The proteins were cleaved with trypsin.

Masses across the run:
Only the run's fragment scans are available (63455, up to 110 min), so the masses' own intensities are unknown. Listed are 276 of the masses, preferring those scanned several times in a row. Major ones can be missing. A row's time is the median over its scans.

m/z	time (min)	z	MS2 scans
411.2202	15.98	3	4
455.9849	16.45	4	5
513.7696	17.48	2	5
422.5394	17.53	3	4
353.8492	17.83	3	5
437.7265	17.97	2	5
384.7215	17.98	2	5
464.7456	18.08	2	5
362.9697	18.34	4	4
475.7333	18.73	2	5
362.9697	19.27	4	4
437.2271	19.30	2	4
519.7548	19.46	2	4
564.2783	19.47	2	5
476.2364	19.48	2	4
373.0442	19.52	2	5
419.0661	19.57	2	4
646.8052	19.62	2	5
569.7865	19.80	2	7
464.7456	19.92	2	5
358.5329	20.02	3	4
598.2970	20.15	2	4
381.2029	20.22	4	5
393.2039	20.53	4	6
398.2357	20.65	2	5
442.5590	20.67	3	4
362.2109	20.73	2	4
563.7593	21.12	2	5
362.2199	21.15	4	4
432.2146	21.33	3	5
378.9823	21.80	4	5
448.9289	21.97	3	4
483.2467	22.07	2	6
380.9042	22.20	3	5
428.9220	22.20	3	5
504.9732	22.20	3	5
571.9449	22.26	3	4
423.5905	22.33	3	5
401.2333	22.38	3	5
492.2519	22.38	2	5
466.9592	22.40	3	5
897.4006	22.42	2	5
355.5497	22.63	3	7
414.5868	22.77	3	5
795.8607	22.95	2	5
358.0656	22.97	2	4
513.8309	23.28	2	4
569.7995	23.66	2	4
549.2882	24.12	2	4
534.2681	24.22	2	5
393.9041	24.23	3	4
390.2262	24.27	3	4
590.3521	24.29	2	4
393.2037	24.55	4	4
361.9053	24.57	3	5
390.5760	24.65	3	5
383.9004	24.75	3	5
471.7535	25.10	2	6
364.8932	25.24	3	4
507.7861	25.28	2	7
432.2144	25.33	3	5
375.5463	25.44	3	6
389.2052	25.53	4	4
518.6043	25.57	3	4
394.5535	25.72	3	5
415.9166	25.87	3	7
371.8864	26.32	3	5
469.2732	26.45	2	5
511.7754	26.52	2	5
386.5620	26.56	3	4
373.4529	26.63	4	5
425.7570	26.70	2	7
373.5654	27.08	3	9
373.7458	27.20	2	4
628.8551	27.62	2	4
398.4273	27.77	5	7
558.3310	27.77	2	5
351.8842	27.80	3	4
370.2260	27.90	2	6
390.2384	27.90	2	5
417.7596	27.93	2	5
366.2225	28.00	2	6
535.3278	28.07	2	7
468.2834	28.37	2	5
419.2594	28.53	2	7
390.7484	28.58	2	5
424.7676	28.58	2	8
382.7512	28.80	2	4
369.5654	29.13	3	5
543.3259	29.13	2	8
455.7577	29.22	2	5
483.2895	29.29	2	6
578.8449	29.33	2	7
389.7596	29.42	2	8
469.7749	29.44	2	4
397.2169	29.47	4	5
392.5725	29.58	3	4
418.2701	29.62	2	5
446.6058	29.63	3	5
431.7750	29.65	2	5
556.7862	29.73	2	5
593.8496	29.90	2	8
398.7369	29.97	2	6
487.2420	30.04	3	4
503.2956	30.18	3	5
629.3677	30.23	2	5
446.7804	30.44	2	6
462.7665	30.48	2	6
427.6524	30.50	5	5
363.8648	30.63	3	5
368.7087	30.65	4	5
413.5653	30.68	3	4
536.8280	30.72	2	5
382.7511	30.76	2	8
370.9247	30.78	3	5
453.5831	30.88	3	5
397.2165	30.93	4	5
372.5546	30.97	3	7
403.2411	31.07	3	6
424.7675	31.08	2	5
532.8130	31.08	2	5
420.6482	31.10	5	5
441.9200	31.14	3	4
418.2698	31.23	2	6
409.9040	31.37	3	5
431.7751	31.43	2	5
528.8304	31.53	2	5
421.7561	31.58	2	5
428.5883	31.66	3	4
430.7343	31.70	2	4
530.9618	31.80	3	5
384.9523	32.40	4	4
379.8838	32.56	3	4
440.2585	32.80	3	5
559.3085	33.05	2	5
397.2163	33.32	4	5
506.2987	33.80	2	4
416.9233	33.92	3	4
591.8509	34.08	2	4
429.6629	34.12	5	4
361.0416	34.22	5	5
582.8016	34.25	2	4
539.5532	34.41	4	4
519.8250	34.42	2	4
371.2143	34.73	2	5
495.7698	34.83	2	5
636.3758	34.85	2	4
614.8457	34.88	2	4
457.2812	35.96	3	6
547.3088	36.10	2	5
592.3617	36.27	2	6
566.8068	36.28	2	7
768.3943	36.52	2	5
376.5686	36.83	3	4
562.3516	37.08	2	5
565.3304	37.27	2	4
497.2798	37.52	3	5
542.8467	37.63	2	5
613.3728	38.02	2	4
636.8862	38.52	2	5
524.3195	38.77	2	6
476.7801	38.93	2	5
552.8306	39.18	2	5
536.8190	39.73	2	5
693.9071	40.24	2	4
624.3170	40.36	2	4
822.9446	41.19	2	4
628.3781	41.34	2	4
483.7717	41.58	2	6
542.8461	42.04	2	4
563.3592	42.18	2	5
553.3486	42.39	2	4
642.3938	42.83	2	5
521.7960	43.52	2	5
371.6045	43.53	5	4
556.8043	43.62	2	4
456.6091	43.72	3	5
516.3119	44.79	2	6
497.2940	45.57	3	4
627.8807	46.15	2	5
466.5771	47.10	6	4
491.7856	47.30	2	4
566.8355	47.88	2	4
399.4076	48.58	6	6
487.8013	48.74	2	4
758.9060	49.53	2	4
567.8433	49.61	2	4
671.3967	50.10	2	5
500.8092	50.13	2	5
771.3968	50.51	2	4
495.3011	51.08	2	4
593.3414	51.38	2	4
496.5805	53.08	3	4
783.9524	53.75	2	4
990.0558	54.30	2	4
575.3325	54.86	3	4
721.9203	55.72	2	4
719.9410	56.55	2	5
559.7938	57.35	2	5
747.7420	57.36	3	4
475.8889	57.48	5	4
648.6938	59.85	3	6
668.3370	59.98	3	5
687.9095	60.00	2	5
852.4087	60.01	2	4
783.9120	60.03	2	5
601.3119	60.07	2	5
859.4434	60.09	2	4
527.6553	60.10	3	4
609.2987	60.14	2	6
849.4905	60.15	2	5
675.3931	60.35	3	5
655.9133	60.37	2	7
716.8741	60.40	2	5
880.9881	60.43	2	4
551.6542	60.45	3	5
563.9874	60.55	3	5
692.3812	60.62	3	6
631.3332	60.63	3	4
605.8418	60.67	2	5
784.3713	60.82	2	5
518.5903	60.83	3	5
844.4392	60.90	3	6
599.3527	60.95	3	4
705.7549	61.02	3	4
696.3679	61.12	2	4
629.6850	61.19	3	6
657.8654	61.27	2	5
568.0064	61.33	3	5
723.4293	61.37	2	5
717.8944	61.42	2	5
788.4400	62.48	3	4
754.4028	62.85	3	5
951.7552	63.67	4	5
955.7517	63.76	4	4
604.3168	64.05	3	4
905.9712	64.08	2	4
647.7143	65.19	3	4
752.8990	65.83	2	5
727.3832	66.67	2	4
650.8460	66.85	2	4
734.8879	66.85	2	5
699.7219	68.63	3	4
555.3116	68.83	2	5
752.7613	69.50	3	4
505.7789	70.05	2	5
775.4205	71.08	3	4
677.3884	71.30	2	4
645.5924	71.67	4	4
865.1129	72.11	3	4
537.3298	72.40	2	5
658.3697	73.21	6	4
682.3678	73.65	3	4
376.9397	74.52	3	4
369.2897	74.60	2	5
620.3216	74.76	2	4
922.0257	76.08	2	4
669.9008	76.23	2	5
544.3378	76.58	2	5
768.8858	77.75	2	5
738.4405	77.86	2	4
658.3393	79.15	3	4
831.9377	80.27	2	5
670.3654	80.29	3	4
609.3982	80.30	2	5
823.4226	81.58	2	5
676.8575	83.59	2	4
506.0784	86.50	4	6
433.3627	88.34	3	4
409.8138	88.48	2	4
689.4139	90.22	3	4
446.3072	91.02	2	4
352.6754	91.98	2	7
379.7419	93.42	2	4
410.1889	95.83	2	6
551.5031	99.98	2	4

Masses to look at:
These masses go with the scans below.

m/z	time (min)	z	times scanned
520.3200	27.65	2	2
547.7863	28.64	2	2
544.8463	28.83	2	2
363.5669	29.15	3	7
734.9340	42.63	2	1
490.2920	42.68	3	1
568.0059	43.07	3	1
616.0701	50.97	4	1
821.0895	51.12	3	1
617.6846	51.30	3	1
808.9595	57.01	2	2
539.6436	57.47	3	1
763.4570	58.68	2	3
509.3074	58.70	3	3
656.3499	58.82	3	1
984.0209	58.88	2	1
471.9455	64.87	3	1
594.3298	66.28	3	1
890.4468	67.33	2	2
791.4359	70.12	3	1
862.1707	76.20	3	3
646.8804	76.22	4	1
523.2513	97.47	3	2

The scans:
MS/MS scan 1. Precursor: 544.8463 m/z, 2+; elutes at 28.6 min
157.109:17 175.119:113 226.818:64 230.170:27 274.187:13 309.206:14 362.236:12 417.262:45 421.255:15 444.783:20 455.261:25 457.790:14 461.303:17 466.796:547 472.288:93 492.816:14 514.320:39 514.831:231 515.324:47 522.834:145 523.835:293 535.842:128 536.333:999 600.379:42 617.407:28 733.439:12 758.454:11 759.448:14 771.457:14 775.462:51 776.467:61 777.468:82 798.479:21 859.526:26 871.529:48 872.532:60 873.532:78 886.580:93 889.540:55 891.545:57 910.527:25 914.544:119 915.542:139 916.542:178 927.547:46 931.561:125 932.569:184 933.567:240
Peptide matches:
1. [TMTpro]-GVRPTVR (confident, 98%)
Peak annotations: {"precursor-NH3²⁺": 536.333, "precursor-H2O²⁺": 535.842, "y1": 175.119, "y4": 472.288, "b3-NH3": 600.379, "b3": 617.407, "y4-NH3": 455.261, "b5-NH3": 798.479, "b2": 461.303, "y1-H2O": 157.109, "b6²⁺": 457.790, "y2": 274.187, "b1": 362.236}

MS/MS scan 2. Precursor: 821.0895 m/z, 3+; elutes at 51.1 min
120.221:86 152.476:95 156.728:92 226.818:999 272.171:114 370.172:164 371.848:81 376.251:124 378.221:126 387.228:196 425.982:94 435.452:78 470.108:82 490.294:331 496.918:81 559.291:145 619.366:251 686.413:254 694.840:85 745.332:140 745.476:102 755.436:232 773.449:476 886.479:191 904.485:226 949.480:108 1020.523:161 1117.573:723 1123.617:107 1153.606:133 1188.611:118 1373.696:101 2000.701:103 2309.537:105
Peptide matches:
1. [TMTpro]-AGGPVSMPSGQAPASNEPLHPR (confident, 99%)
Peak annotations: {"y10": 1117.573, "b6": 773.449, "b3": 490.294, "b5": 686.413, "y5": 619.366, "b6-H2O": 755.436, "b7": 904.485, "b7-H2O": 886.479, "int PSGQ": 370.172, "y9": 1020.523, "y10²⁺": 559.291, "b1": 376.251, "y11": 1188.611, "y2": 272.171, "y8": 949.480, "y13": 1373.696}

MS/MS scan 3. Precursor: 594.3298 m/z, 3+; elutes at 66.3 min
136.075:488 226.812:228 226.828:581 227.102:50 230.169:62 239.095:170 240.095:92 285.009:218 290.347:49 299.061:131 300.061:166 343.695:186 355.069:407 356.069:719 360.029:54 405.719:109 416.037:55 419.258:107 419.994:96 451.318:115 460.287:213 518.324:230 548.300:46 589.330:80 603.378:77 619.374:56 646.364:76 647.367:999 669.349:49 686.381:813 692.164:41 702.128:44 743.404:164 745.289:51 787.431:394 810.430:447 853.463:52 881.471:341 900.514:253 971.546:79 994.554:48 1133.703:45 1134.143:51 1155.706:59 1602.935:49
Peptide matches:
1. [TMTpro]-GGVEYAITPEIATR (confident, 99%)
Peak annotations: {"b4": 647.367, "y6": 686.381, "Imm-Y": 136.075, "b5": 810.430, "y7": 787.431, "b6": 881.471, "y8": 900.514, "b3": 518.324, "y4": 460.287, "y6²⁺": 343.695, "b2": 419.258, "y5": 589.330, "y9": 971.546, "a4": 619.374, "int PE": 227.102, "y6-NH3": 669.349, "b7": 994.554}

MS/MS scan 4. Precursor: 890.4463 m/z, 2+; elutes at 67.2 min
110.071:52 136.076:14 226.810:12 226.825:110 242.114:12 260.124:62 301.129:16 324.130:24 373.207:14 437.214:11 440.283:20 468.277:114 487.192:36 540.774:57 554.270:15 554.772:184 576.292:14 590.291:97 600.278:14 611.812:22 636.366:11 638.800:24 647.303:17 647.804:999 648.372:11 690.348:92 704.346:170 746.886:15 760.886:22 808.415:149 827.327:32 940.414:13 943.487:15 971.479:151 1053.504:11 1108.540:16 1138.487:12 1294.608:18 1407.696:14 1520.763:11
Peptide matches:
1. [TMTpro]-YPAGDYHADLLPGS (confident, 99%)
Peak annotations: {"b9²⁺": 647.804, "b7²⁺": 554.772, "b10²⁺": 704.346, "b6": 971.479, "b5": 808.415, "b1": 468.277, "b8²⁺": 590.291, "y3": 260.124, "Imm-H": 110.071, "int DYHA": 487.192, "b9-H2O²⁺": 638.800, "int HAD": 324.130, "b11²⁺": 760.886, "a1": 440.283, "b9": 1294.608, "b7": 1108.540, "int YH": 301.129, "a6": 943.487, "y4": 373.207, "b10": 1407.696, "Imm-Y": 136.076, "y3-H2O": 242.114, "b11": 1520.763, "b3": 636.366, "int HADL": 437.214}

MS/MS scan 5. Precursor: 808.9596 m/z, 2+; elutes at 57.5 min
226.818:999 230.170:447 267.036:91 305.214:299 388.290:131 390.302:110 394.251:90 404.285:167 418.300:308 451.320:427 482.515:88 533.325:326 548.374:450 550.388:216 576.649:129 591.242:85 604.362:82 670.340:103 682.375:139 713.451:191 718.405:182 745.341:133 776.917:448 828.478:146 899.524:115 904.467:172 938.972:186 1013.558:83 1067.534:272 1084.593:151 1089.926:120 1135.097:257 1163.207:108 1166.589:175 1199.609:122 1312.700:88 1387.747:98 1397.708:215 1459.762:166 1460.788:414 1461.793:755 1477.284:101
Peptide matches:
1. [TMTpro]-IDANADYVK[TMTpro] (confident, 99%)
Peak annotations: {"y1": 451.320, "b2": 533.325, "b1": 418.300, "tag ion": 305.214, "b7": 1067.534, "y2": 550.388, "y3": 713.451, "b4": 718.405, "b6": 904.467, "y7": 1084.593, "y4": 828.478, "a1": 390.302, "y6": 1013.558, "b3": 604.362}

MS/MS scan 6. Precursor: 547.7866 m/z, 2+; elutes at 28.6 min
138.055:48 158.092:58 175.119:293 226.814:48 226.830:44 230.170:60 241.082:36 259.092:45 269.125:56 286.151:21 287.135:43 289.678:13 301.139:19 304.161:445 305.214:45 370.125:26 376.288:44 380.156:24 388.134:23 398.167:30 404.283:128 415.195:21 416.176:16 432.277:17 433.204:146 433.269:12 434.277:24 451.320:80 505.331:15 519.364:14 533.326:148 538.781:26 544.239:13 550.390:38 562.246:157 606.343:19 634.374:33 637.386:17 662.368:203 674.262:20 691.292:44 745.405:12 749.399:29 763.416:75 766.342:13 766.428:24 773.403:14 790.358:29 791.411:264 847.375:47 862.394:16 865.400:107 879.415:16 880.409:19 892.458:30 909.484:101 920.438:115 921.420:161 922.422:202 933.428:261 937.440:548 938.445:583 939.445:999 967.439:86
Peptide matches: none found

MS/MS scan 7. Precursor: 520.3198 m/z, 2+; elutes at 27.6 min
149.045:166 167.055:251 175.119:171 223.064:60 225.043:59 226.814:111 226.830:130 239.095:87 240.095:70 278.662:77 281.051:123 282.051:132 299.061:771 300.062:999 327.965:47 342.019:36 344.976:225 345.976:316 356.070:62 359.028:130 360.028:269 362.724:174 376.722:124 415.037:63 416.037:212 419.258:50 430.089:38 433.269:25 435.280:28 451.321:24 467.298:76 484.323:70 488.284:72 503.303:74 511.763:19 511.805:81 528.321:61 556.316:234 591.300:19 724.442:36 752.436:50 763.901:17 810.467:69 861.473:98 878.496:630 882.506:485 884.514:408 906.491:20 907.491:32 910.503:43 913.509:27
Peptide matches:
1. [TMTpro]-GGHPVIR (likely, 75%)
Peak annotations: {"b3": 556.316, "y1": 175.119, "b5²⁺": 376.722, "precursor-NH3²⁺": 511.805, "y4-NH3": 467.298, "y4": 484.323, "a3": 528.321, "b2": 419.258, "b5": 752.436, "a5": 724.442, "b6²⁺": 433.269}

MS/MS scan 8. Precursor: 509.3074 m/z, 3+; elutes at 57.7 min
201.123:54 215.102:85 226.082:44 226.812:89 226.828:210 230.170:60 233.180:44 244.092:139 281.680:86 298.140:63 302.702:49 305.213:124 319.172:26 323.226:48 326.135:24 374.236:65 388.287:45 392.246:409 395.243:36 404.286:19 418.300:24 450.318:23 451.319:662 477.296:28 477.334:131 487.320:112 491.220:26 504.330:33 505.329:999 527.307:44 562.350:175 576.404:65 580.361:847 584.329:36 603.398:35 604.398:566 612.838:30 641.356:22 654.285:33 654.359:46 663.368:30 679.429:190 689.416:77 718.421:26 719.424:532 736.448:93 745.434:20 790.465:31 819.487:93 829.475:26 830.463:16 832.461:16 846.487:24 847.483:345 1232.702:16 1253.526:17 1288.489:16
Peptide matches:
1. [TMTpro]-SIVDQVEK[TMTpro] (confident, 99%)
Peak annotations: {"b2": 505.329, "y2": 580.361, "y1": 451.319, "b3": 604.398, "b4": 719.424, "b1": 392.246, "b5": 847.483, "y3": 679.429, "y2-H2O": 562.350, "int DQ": 244.092, "a2": 477.334, "tag ion": 305.213, "b2-H2O": 487.320, "a5": 819.487, "y2-H2O²⁺": 281.680, "int VD": 215.102, "a3": 576.404, "y4-H2O²⁺": 395.243, "y4-NH3": 790.465, "b5-H2O": 829.475, "b5-NH3": 830.463}

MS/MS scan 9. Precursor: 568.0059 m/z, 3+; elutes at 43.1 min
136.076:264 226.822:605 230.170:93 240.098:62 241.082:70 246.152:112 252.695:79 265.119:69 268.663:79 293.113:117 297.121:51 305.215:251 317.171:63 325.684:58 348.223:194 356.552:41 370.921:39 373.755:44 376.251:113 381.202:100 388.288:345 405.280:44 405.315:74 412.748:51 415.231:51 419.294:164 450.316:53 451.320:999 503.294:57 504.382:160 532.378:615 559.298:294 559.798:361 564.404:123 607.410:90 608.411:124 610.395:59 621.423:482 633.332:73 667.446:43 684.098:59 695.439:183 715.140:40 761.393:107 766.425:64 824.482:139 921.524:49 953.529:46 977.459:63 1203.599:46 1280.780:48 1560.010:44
Peptide matches:
1. K[TMTpro]VYEEQGIK[TMTpro] (probable, 95%)
Peak annotations: {"y1": 451.320, "b2": 532.378, "y3": 621.423, "Imm-Y": 136.076, "tag ion": 305.215, "b3²⁺": 348.223, "b3": 695.439, "a2": 504.382, "b4": 824.482, "y2": 564.404, "int YE": 293.113, "a1": 405.315, "int YE-CO": 265.119, "b4²⁺": 412.748, "b5": 953.529, "a3": 667.446}

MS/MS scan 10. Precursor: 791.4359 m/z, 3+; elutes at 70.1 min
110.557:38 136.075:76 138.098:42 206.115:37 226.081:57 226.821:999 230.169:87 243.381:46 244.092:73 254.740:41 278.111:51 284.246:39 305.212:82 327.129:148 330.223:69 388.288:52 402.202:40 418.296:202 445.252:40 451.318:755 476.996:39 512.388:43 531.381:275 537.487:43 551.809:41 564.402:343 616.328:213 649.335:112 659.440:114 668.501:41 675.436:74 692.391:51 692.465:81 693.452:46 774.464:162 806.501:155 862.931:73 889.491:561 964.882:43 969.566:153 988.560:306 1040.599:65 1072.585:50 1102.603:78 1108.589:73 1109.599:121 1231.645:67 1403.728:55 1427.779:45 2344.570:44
Peptide matches:
1. [TMTpro]-LIQDDVNETAYNQIK[TMTpro] (confident, 99%)
Peak annotations: {"y1": 451.318, "b5": 889.491, "y2": 564.402, "b6": 988.560, "b2": 531.381, "b1": 418.296, "b4": 774.464, "y4": 806.501, "y5": 969.566, "b3": 659.440, "tag ion": 305.212, "y3": 692.465, "b7": 1102.603, "Imm-Y": 136.075, "y3-NH3": 675.436, "int QD": 244.092, "b8": 1231.645, "y6": 1040.599, "b10": 1403.728, "int YN": 278.111}

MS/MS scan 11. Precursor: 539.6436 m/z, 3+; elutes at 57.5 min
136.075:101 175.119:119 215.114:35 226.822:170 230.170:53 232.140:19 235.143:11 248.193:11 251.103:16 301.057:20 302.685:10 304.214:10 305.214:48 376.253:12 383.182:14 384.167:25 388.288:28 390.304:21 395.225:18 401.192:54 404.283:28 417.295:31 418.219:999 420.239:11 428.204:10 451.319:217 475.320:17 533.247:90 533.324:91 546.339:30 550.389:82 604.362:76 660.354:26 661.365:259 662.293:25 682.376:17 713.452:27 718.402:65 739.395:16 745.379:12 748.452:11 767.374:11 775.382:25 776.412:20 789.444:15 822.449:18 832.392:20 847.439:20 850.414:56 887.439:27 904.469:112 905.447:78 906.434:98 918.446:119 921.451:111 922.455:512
The same neutral mass as scan 5, in a different charge state and at about the same time. The peaks in common include scan 5's b2, b3, b4, b6, y1, y2 and y3.
Peptide matches:
1. [TMTpro]-IDANADYVK[TMTpro] (confident, 99%)
Peak annotations: {"y1": 451.319, "b6": 904.469, "Imm-Y": 136.075, "b2": 533.324, "y2": 550.389, "b3": 604.362, "b4": 718.402, "tag ion": 305.214, "y3": 713.452, "b6-NH3": 887.439, "a1": 390.304, "b5": 789.444}

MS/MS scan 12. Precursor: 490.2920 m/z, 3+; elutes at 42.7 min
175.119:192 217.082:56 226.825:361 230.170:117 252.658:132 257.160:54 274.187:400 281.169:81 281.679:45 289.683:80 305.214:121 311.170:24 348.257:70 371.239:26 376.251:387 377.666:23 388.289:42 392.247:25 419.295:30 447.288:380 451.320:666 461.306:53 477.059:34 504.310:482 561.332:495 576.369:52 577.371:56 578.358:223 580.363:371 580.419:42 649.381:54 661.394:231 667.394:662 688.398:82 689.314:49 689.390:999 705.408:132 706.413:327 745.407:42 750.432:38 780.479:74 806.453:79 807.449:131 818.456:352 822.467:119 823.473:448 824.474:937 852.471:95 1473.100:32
Peptide matches:
1. [TMTpro]-AAGGQLSEK[TMTpro] (confident, 99%)
Peak annotations: {"b5": 689.390, "y1": 451.320, "y3": 667.394, "b4": 561.332, "b3": 504.310, "b1": 376.251, "b2": 447.288, "y2": 580.363, "a5": 661.394, "tag ion": 305.214, "y4": 780.479, "a1": 348.257, "int SE": 217.082, "y3-H2O": 649.381, "y2-H2O²⁺": 281.679, "a2": 419.295}

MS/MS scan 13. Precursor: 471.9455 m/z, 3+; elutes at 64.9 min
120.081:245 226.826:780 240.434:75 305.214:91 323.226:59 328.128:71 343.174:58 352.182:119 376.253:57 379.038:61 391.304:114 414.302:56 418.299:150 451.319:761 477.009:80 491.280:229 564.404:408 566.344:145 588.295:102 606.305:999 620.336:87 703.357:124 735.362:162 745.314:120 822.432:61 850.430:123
Peptide matches:
1. [TMTpro]-ADDPFIK[TMTpro] (confident, 99%)
Peak annotations: {"b3": 606.305, "y1": 451.319, "y2": 564.404, "Imm-F": 120.081, "b2": 491.280, "b4": 703.357, "b5": 850.430, "b3-H2O": 588.295, "tag ion": 305.214, "a5": 822.432, "b1": 376.253}

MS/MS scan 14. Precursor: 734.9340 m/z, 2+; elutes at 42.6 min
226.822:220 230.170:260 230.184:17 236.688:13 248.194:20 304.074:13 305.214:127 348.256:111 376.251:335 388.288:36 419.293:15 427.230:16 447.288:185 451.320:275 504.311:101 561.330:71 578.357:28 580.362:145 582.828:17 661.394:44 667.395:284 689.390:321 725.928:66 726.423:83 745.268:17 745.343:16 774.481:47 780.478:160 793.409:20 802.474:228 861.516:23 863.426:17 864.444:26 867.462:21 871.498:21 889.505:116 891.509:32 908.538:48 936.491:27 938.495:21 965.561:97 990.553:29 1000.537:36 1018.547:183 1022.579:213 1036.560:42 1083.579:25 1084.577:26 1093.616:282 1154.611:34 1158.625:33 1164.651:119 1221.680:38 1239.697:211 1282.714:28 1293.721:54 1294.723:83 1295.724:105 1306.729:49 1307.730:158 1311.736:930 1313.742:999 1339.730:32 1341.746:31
Same neutral mass as scan 12, at another charge and at about the same time. Shared peaks include scan 12's b2, b3, b4, b5, y1, y2, y3 and y4.
Peptide matches:
1. [TMTpro]-AAGGQLSEK[TMTpro] (confident, 99%)
Peak annotations: {"b1": 376.251, "b5": 689.390, "y3": 667.395, "y8": 1093.616, "y1": 451.320, "b6": 802.474, "y7": 1022.579, "b2": 447.288, "b8": 1018.547, "y4": 780.478, "y2": 580.362, "tag ion": 305.214, "b7": 889.505, "a1": 348.256, "b3": 504.311, "y6": 965.561, "precursor-NH3²⁺": 726.423, "b4": 561.330, "precursor-H2O²⁺": 725.928, "y5": 908.538, "a6": 774.481, "a5": 661.394, "b8-H2O": 1000.537, "y5-NH3": 891.509, "a8": 990.553, "a7": 861.516, "b7-H2O": 871.498, "a2": 419.293}

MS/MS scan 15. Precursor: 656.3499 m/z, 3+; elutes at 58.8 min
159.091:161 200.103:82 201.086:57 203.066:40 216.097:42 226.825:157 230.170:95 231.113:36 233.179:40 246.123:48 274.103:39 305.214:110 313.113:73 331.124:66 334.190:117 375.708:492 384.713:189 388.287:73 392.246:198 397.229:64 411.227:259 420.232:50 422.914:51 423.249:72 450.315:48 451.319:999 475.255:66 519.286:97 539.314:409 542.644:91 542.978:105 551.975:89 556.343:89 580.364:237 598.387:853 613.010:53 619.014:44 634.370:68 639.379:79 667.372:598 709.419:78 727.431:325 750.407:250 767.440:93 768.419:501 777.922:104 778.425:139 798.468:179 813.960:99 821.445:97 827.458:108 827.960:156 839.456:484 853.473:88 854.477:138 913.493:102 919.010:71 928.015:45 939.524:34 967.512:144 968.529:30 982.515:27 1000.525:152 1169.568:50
Peptide matches:
1. [TMTpro]-SFQTAQSDAEFK[TMTpro] (confident, 99%)
Peak annotations: {"y1": 451.319, "y2": 598.387, "b3": 667.372, "b4": 768.419, "b5": 839.456, "b2": 539.314, "y3": 727.431, "b4-H2O": 750.407, "b1": 392.246, "y4": 798.468, "y6": 1000.525, "b6": 967.512, "tag ion": 305.214, "y5": 913.493, "b5-H2O": 821.445, "int AQ": 200.103, "a3": 639.379, "y3-H2O": 709.419, "int QSD-H2O": 313.113, "int QSD": 331.124, "int AE": 201.086, "b8": 1169.568, "int QS": 216.097, "int SD": 203.066, "int SDA": 274.103, "a6": 939.524, "y6-H2O": 982.515}

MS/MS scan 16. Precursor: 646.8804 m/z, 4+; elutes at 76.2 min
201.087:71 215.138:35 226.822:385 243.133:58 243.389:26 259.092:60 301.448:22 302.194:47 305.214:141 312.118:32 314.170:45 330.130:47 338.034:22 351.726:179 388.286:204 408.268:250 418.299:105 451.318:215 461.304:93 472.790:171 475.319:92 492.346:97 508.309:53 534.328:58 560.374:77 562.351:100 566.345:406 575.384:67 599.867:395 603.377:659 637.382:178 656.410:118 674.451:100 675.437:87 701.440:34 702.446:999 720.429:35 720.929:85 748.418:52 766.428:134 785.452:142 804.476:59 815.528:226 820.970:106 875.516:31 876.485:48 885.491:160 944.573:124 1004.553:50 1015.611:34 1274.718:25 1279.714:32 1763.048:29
Peptide matches:
1. [TMTpro]-IGQVIEAEEIK[TMTpro]EADK[TMTpro] (confident, 99%)
Peak annotations: {"b4": 702.446, "b3": 603.377, "y2": 566.345, "y5²⁺": 599.867, "b5": 815.528, "y1": 451.318, "y3": 637.382, "y10²⁺": 885.491, "y8²⁺": 785.452, "tag ion": 305.214, "y4": 766.428, "b6": 944.573, "y6²⁺": 656.410, "y9²⁺": 820.970, "b1": 418.299, "int K[TMTpro]E": 562.351, "a4": 674.451, "b2": 475.319, "int EIK[TMTpro]": 675.437, "y7²⁺": 720.929, "int EA": 201.087, "a3": 575.384, "int EE": 259.092, "int EEIK[TMTpro]": 804.476, "int IE": 243.133, "y4-H2O": 748.418, "y10-H2O²⁺": 876.485, "int EAE": 330.130, "int IEA": 314.170, "int IE-CO": 215.138, "b7": 1015.611, "int EAE-H2O": 312.118}

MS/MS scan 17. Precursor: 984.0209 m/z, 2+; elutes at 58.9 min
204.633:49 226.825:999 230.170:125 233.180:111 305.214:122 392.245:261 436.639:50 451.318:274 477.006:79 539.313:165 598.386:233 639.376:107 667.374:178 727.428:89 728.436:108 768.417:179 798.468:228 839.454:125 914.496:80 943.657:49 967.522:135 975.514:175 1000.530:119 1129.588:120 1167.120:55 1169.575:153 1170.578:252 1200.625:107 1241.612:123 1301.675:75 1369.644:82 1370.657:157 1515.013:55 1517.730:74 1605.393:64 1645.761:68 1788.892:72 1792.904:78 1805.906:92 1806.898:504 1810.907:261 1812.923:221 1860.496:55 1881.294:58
Same neutral mass as scan 15, at another charge and at about the same time. Shared peaks include scan 15's b5, b6, b8, y1, y2, y3, y4 and y6.
Peptide matches:
1. [TMTpro]-SFQTAQSDAEFK[TMTpro] (confident, 99%)
Peak annotations: {"y1": 451.318, "b1": 392.245, "y2": 598.386, "y4": 798.468, "b4": 768.417, "b3": 667.374, "precursor-NH3²⁺": 975.514, "b2": 539.313, "b8": 1169.575, "b6": 967.522, "b5": 839.454, "tag ion": 305.214, "y6": 1000.530, "a3": 639.376, "y3": 727.428, "b10": 1369.644}

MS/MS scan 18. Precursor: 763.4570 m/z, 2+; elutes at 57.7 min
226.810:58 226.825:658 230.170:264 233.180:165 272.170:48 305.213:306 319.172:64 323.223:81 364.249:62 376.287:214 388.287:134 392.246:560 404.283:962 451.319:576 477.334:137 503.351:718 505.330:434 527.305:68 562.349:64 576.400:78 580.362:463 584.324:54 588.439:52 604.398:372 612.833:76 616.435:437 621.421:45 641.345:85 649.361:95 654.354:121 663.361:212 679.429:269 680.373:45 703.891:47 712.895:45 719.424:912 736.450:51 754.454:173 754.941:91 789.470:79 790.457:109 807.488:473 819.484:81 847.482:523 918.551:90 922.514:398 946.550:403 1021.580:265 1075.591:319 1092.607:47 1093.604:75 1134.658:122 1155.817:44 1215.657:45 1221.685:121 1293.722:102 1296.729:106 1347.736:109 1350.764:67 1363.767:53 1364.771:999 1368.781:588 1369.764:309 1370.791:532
Same neutral mass as scan 8, in a different charge state and at about the same time. The peaks in common include that scan's b1, b2, b3, b4, b5, y1, y2 and y3.
Peptide matches:
1. [TMTpro]-SIVDQVEK[TMTpro] (confident, 99%)
Peak annotations: {"b4": 719.424, "y1": 451.319, "b1": 392.246, "b5": 847.482, "y4": 807.488, "y2": 580.362, "b2": 505.330, "b6": 946.550, "y5": 922.514, "b3": 604.398, "b7": 1075.591, "tag ion": 305.213, "y3": 679.429, "y6": 1021.580, "precursor-H2O²⁺": 754.454, "a2": 477.334, "y7": 1134.658, "y4-NH3": 790.457, "precursor-NH3²⁺": 754.941, "a6": 918.551, "a5": 819.484, "y4-H2O": 789.470, "a3": 576.400, "y2-H2O": 562.349, "a1": 364.249}

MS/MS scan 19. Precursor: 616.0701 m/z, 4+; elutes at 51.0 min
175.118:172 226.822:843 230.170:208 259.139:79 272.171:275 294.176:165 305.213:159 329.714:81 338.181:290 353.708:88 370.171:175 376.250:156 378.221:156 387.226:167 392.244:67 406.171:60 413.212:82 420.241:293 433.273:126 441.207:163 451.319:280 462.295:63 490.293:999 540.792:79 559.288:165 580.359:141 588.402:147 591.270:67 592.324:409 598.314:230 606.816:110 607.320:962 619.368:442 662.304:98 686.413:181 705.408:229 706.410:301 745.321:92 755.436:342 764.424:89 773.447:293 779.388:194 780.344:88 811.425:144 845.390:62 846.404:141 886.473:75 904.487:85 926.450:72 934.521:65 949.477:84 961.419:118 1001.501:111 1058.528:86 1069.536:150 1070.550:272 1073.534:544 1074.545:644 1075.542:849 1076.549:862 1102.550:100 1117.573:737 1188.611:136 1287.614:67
The same neutral mass as scan 2, at another charge and at about the same time. Shared peaks include that scan's b6, b7, y2, y5, y8, y10, y10²⁺ and y11.
Peptide matches:
1. [TMTpro]-AGGPVSMPSGQAPASNEPLHPR (confident, 99%)
Peak annotations: {"b3": 490.293, "y10": 1117.573, "y5": 619.368, "b6-H2O": 755.436, "b6": 773.447, "y2": 272.171, "b9-H2O": 1070.550, "y15²⁺": 779.388, "b5": 686.413, "int PSGQ": 370.171, "y1": 175.118, "y10²⁺": 559.288, "int PSGQA": 441.207, "tag ion": 305.213, "b1": 376.250, "y11": 1188.611, "b2": 433.273, "b7": 904.487, "y8": 949.477, "b7-H2O": 886.473, "a3": 462.295}

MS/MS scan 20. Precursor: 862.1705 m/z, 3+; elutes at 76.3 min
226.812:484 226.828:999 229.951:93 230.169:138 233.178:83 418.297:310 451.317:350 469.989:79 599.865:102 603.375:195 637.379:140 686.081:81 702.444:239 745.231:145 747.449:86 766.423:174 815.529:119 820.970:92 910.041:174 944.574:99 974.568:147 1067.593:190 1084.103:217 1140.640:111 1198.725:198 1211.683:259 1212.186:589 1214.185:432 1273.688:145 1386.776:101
Same neutral mass as scan 16, in a different charge state and at about the same time. Shared peaks include that scan's b4, b5, b6, y1, y3, y4, y5²⁺ and y9²⁺.
Peptide matches:
1. [TMTpro]-IGQVIEAEEIK[TMTpro]EADK[TMTpro] (confident, 99%)
Peak annotations: {"y1": 451.317, "b1": 418.297, "b4": 702.444, "y14²⁺": 1084.103, "y5": 1198.725, "b3": 603.375, "b14²⁺": 1067.593, "b11²⁺": 910.041, "y4": 766.423, "b12²⁺": 974.568, "b9": 1273.688, "y3": 637.379, "b5": 815.529, "y5²⁺": 599.865, "b10": 1386.776, "b6": 944.574, "y9²⁺": 820.970}

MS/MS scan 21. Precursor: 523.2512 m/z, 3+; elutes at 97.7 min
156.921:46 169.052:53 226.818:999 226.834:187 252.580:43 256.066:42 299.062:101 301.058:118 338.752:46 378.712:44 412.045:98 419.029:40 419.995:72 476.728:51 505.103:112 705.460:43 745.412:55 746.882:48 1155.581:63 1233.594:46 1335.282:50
Peptide matches: not identified

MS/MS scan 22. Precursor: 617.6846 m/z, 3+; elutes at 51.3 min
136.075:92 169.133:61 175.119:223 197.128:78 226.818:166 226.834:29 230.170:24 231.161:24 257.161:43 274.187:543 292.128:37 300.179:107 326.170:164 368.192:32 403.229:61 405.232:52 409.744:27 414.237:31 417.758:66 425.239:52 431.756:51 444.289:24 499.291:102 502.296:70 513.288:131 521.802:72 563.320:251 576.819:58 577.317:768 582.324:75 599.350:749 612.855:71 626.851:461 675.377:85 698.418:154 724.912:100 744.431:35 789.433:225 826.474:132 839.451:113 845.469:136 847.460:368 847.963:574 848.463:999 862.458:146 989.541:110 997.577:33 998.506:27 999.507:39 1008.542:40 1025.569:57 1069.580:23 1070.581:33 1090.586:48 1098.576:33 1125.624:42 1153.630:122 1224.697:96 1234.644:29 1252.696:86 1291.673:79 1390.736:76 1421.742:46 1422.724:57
Peptide matches:
1. [TMTpro]-RVGGSTYQVPVEVR (confident, 99%)
Peak annotations: {"b8²⁺": 577.317, "y5": 599.350, "y2": 274.187, "b9²⁺": 626.851, "b12²⁺": 789.433, "y1": 175.119, "int PVE": 326.170, "y6": 698.418, "y7": 826.474, "b7²⁺": 513.288, "b8": 1153.630, "y8": 989.541, "y5²⁺": 300.179, "b11²⁺": 724.912, "a9": 1224.697, "Imm-Y": 136.075, "b9": 1252.696, "b10²⁺": 675.377, "y12": 1291.673, "int VP": 197.128, "y13": 1390.736, "y5-NH3": 582.324, "y4": 502.296, "y3": 403.229, "int VP-CO": 169.133, "b7": 1025.569, "y7-NH3²⁺": 405.232, "int VPVE": 425.239, "b6²⁺": 431.756, "y9": 1090.586, "y2-NH3": 257.161, "a8": 1125.624, "b7-NH3": 1008.542, "int YQ": 292.128, "b5-NH3": 744.431, "a7": 997.577, "y11": 1234.644, "b1²⁺": 231.161}

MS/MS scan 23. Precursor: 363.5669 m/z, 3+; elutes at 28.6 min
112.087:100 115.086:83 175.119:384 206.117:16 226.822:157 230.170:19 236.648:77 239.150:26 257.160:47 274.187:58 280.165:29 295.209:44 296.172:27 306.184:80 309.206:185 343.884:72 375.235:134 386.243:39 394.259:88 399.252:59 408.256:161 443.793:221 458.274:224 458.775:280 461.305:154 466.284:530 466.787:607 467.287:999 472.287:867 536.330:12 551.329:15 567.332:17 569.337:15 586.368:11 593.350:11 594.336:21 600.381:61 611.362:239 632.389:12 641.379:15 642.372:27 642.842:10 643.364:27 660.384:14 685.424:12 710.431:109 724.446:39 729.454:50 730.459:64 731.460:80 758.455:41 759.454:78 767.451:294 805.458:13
Same neutral mass as scan 1, at another charge and at about the same time. Shared peaks include that scan's b2, y1, y2 and y4.
Peptide matches:
1. [TMTpro]-GVRPTVR (confident, 98%)
Peak annotations: {"y4": 472.287, "y1": 175.119, "y5-NH3": 611.362, "b3²⁺": 309.206, "b5²⁺": 408.256, "b2": 461.305, "y3": 375.235, "y6-NH3": 710.431, "Imm-R-NH3": 112.087, "y5-NH3²⁺": 306.184, "y4²⁺": 236.648, "b3-NH3": 600.381, "b5-H2O²⁺": 399.252, "y2": 274.187, "y2-NH3": 257.160}

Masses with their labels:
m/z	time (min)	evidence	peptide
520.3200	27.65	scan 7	[TMTpro]-GGHPVIR (uncertain)
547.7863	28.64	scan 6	unknown
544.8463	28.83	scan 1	[TMTpro]-GVRPTVR
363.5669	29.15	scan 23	[TMTpro]-GVRPTVR
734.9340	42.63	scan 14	[TMTpro]-AAGGQLSEK[TMTpro]
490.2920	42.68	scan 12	[TMTpro]-AAGGQLSEK[TMTpro]
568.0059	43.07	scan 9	K[TMTpro]VYEEQGIK[TMTpro]
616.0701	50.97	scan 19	[TMTpro]-AGGPVSMPSGQAPASNEPLHPR
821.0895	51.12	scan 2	[TMTpro]-AGGPVSMPSGQAPASNEPLHPR
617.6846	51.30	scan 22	[TMTpro]-RVGGSTYQVPVEVR
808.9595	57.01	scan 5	[TMTpro]-IDANADYVK[TMTpro]
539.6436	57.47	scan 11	[TMTpro]-IDANADYVK[TMTpro]
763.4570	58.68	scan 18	[TMTpro]-SIVDQVEK[TMTpro]
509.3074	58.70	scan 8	[TMTpro]-SIVDQVEK[TMTpro]
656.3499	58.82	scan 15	[TMTpro]-SFQTAQSDAEFK[TMTpro]
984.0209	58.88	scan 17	[TMTpro]-SFQTAQSDAEFK[TMTpro]
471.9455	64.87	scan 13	[TMTpro]-ADDPFIK[TMTpro]
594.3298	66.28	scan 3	[TMTpro]-GGVEYAITPEIATR
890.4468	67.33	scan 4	[TMTpro]-YPAGDYHADLLPGS
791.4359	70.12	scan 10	[TMTpro]-LIQDDVNETAYNQIK[TMTpro]
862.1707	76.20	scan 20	[TMTpro]-IGQVIEAEEIK[TMTpro]EADK[TMTpro]
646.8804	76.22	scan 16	[TMTpro]-IGQVIEAEEIK[TMTpro]EADK[TMTpro]
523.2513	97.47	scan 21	unknown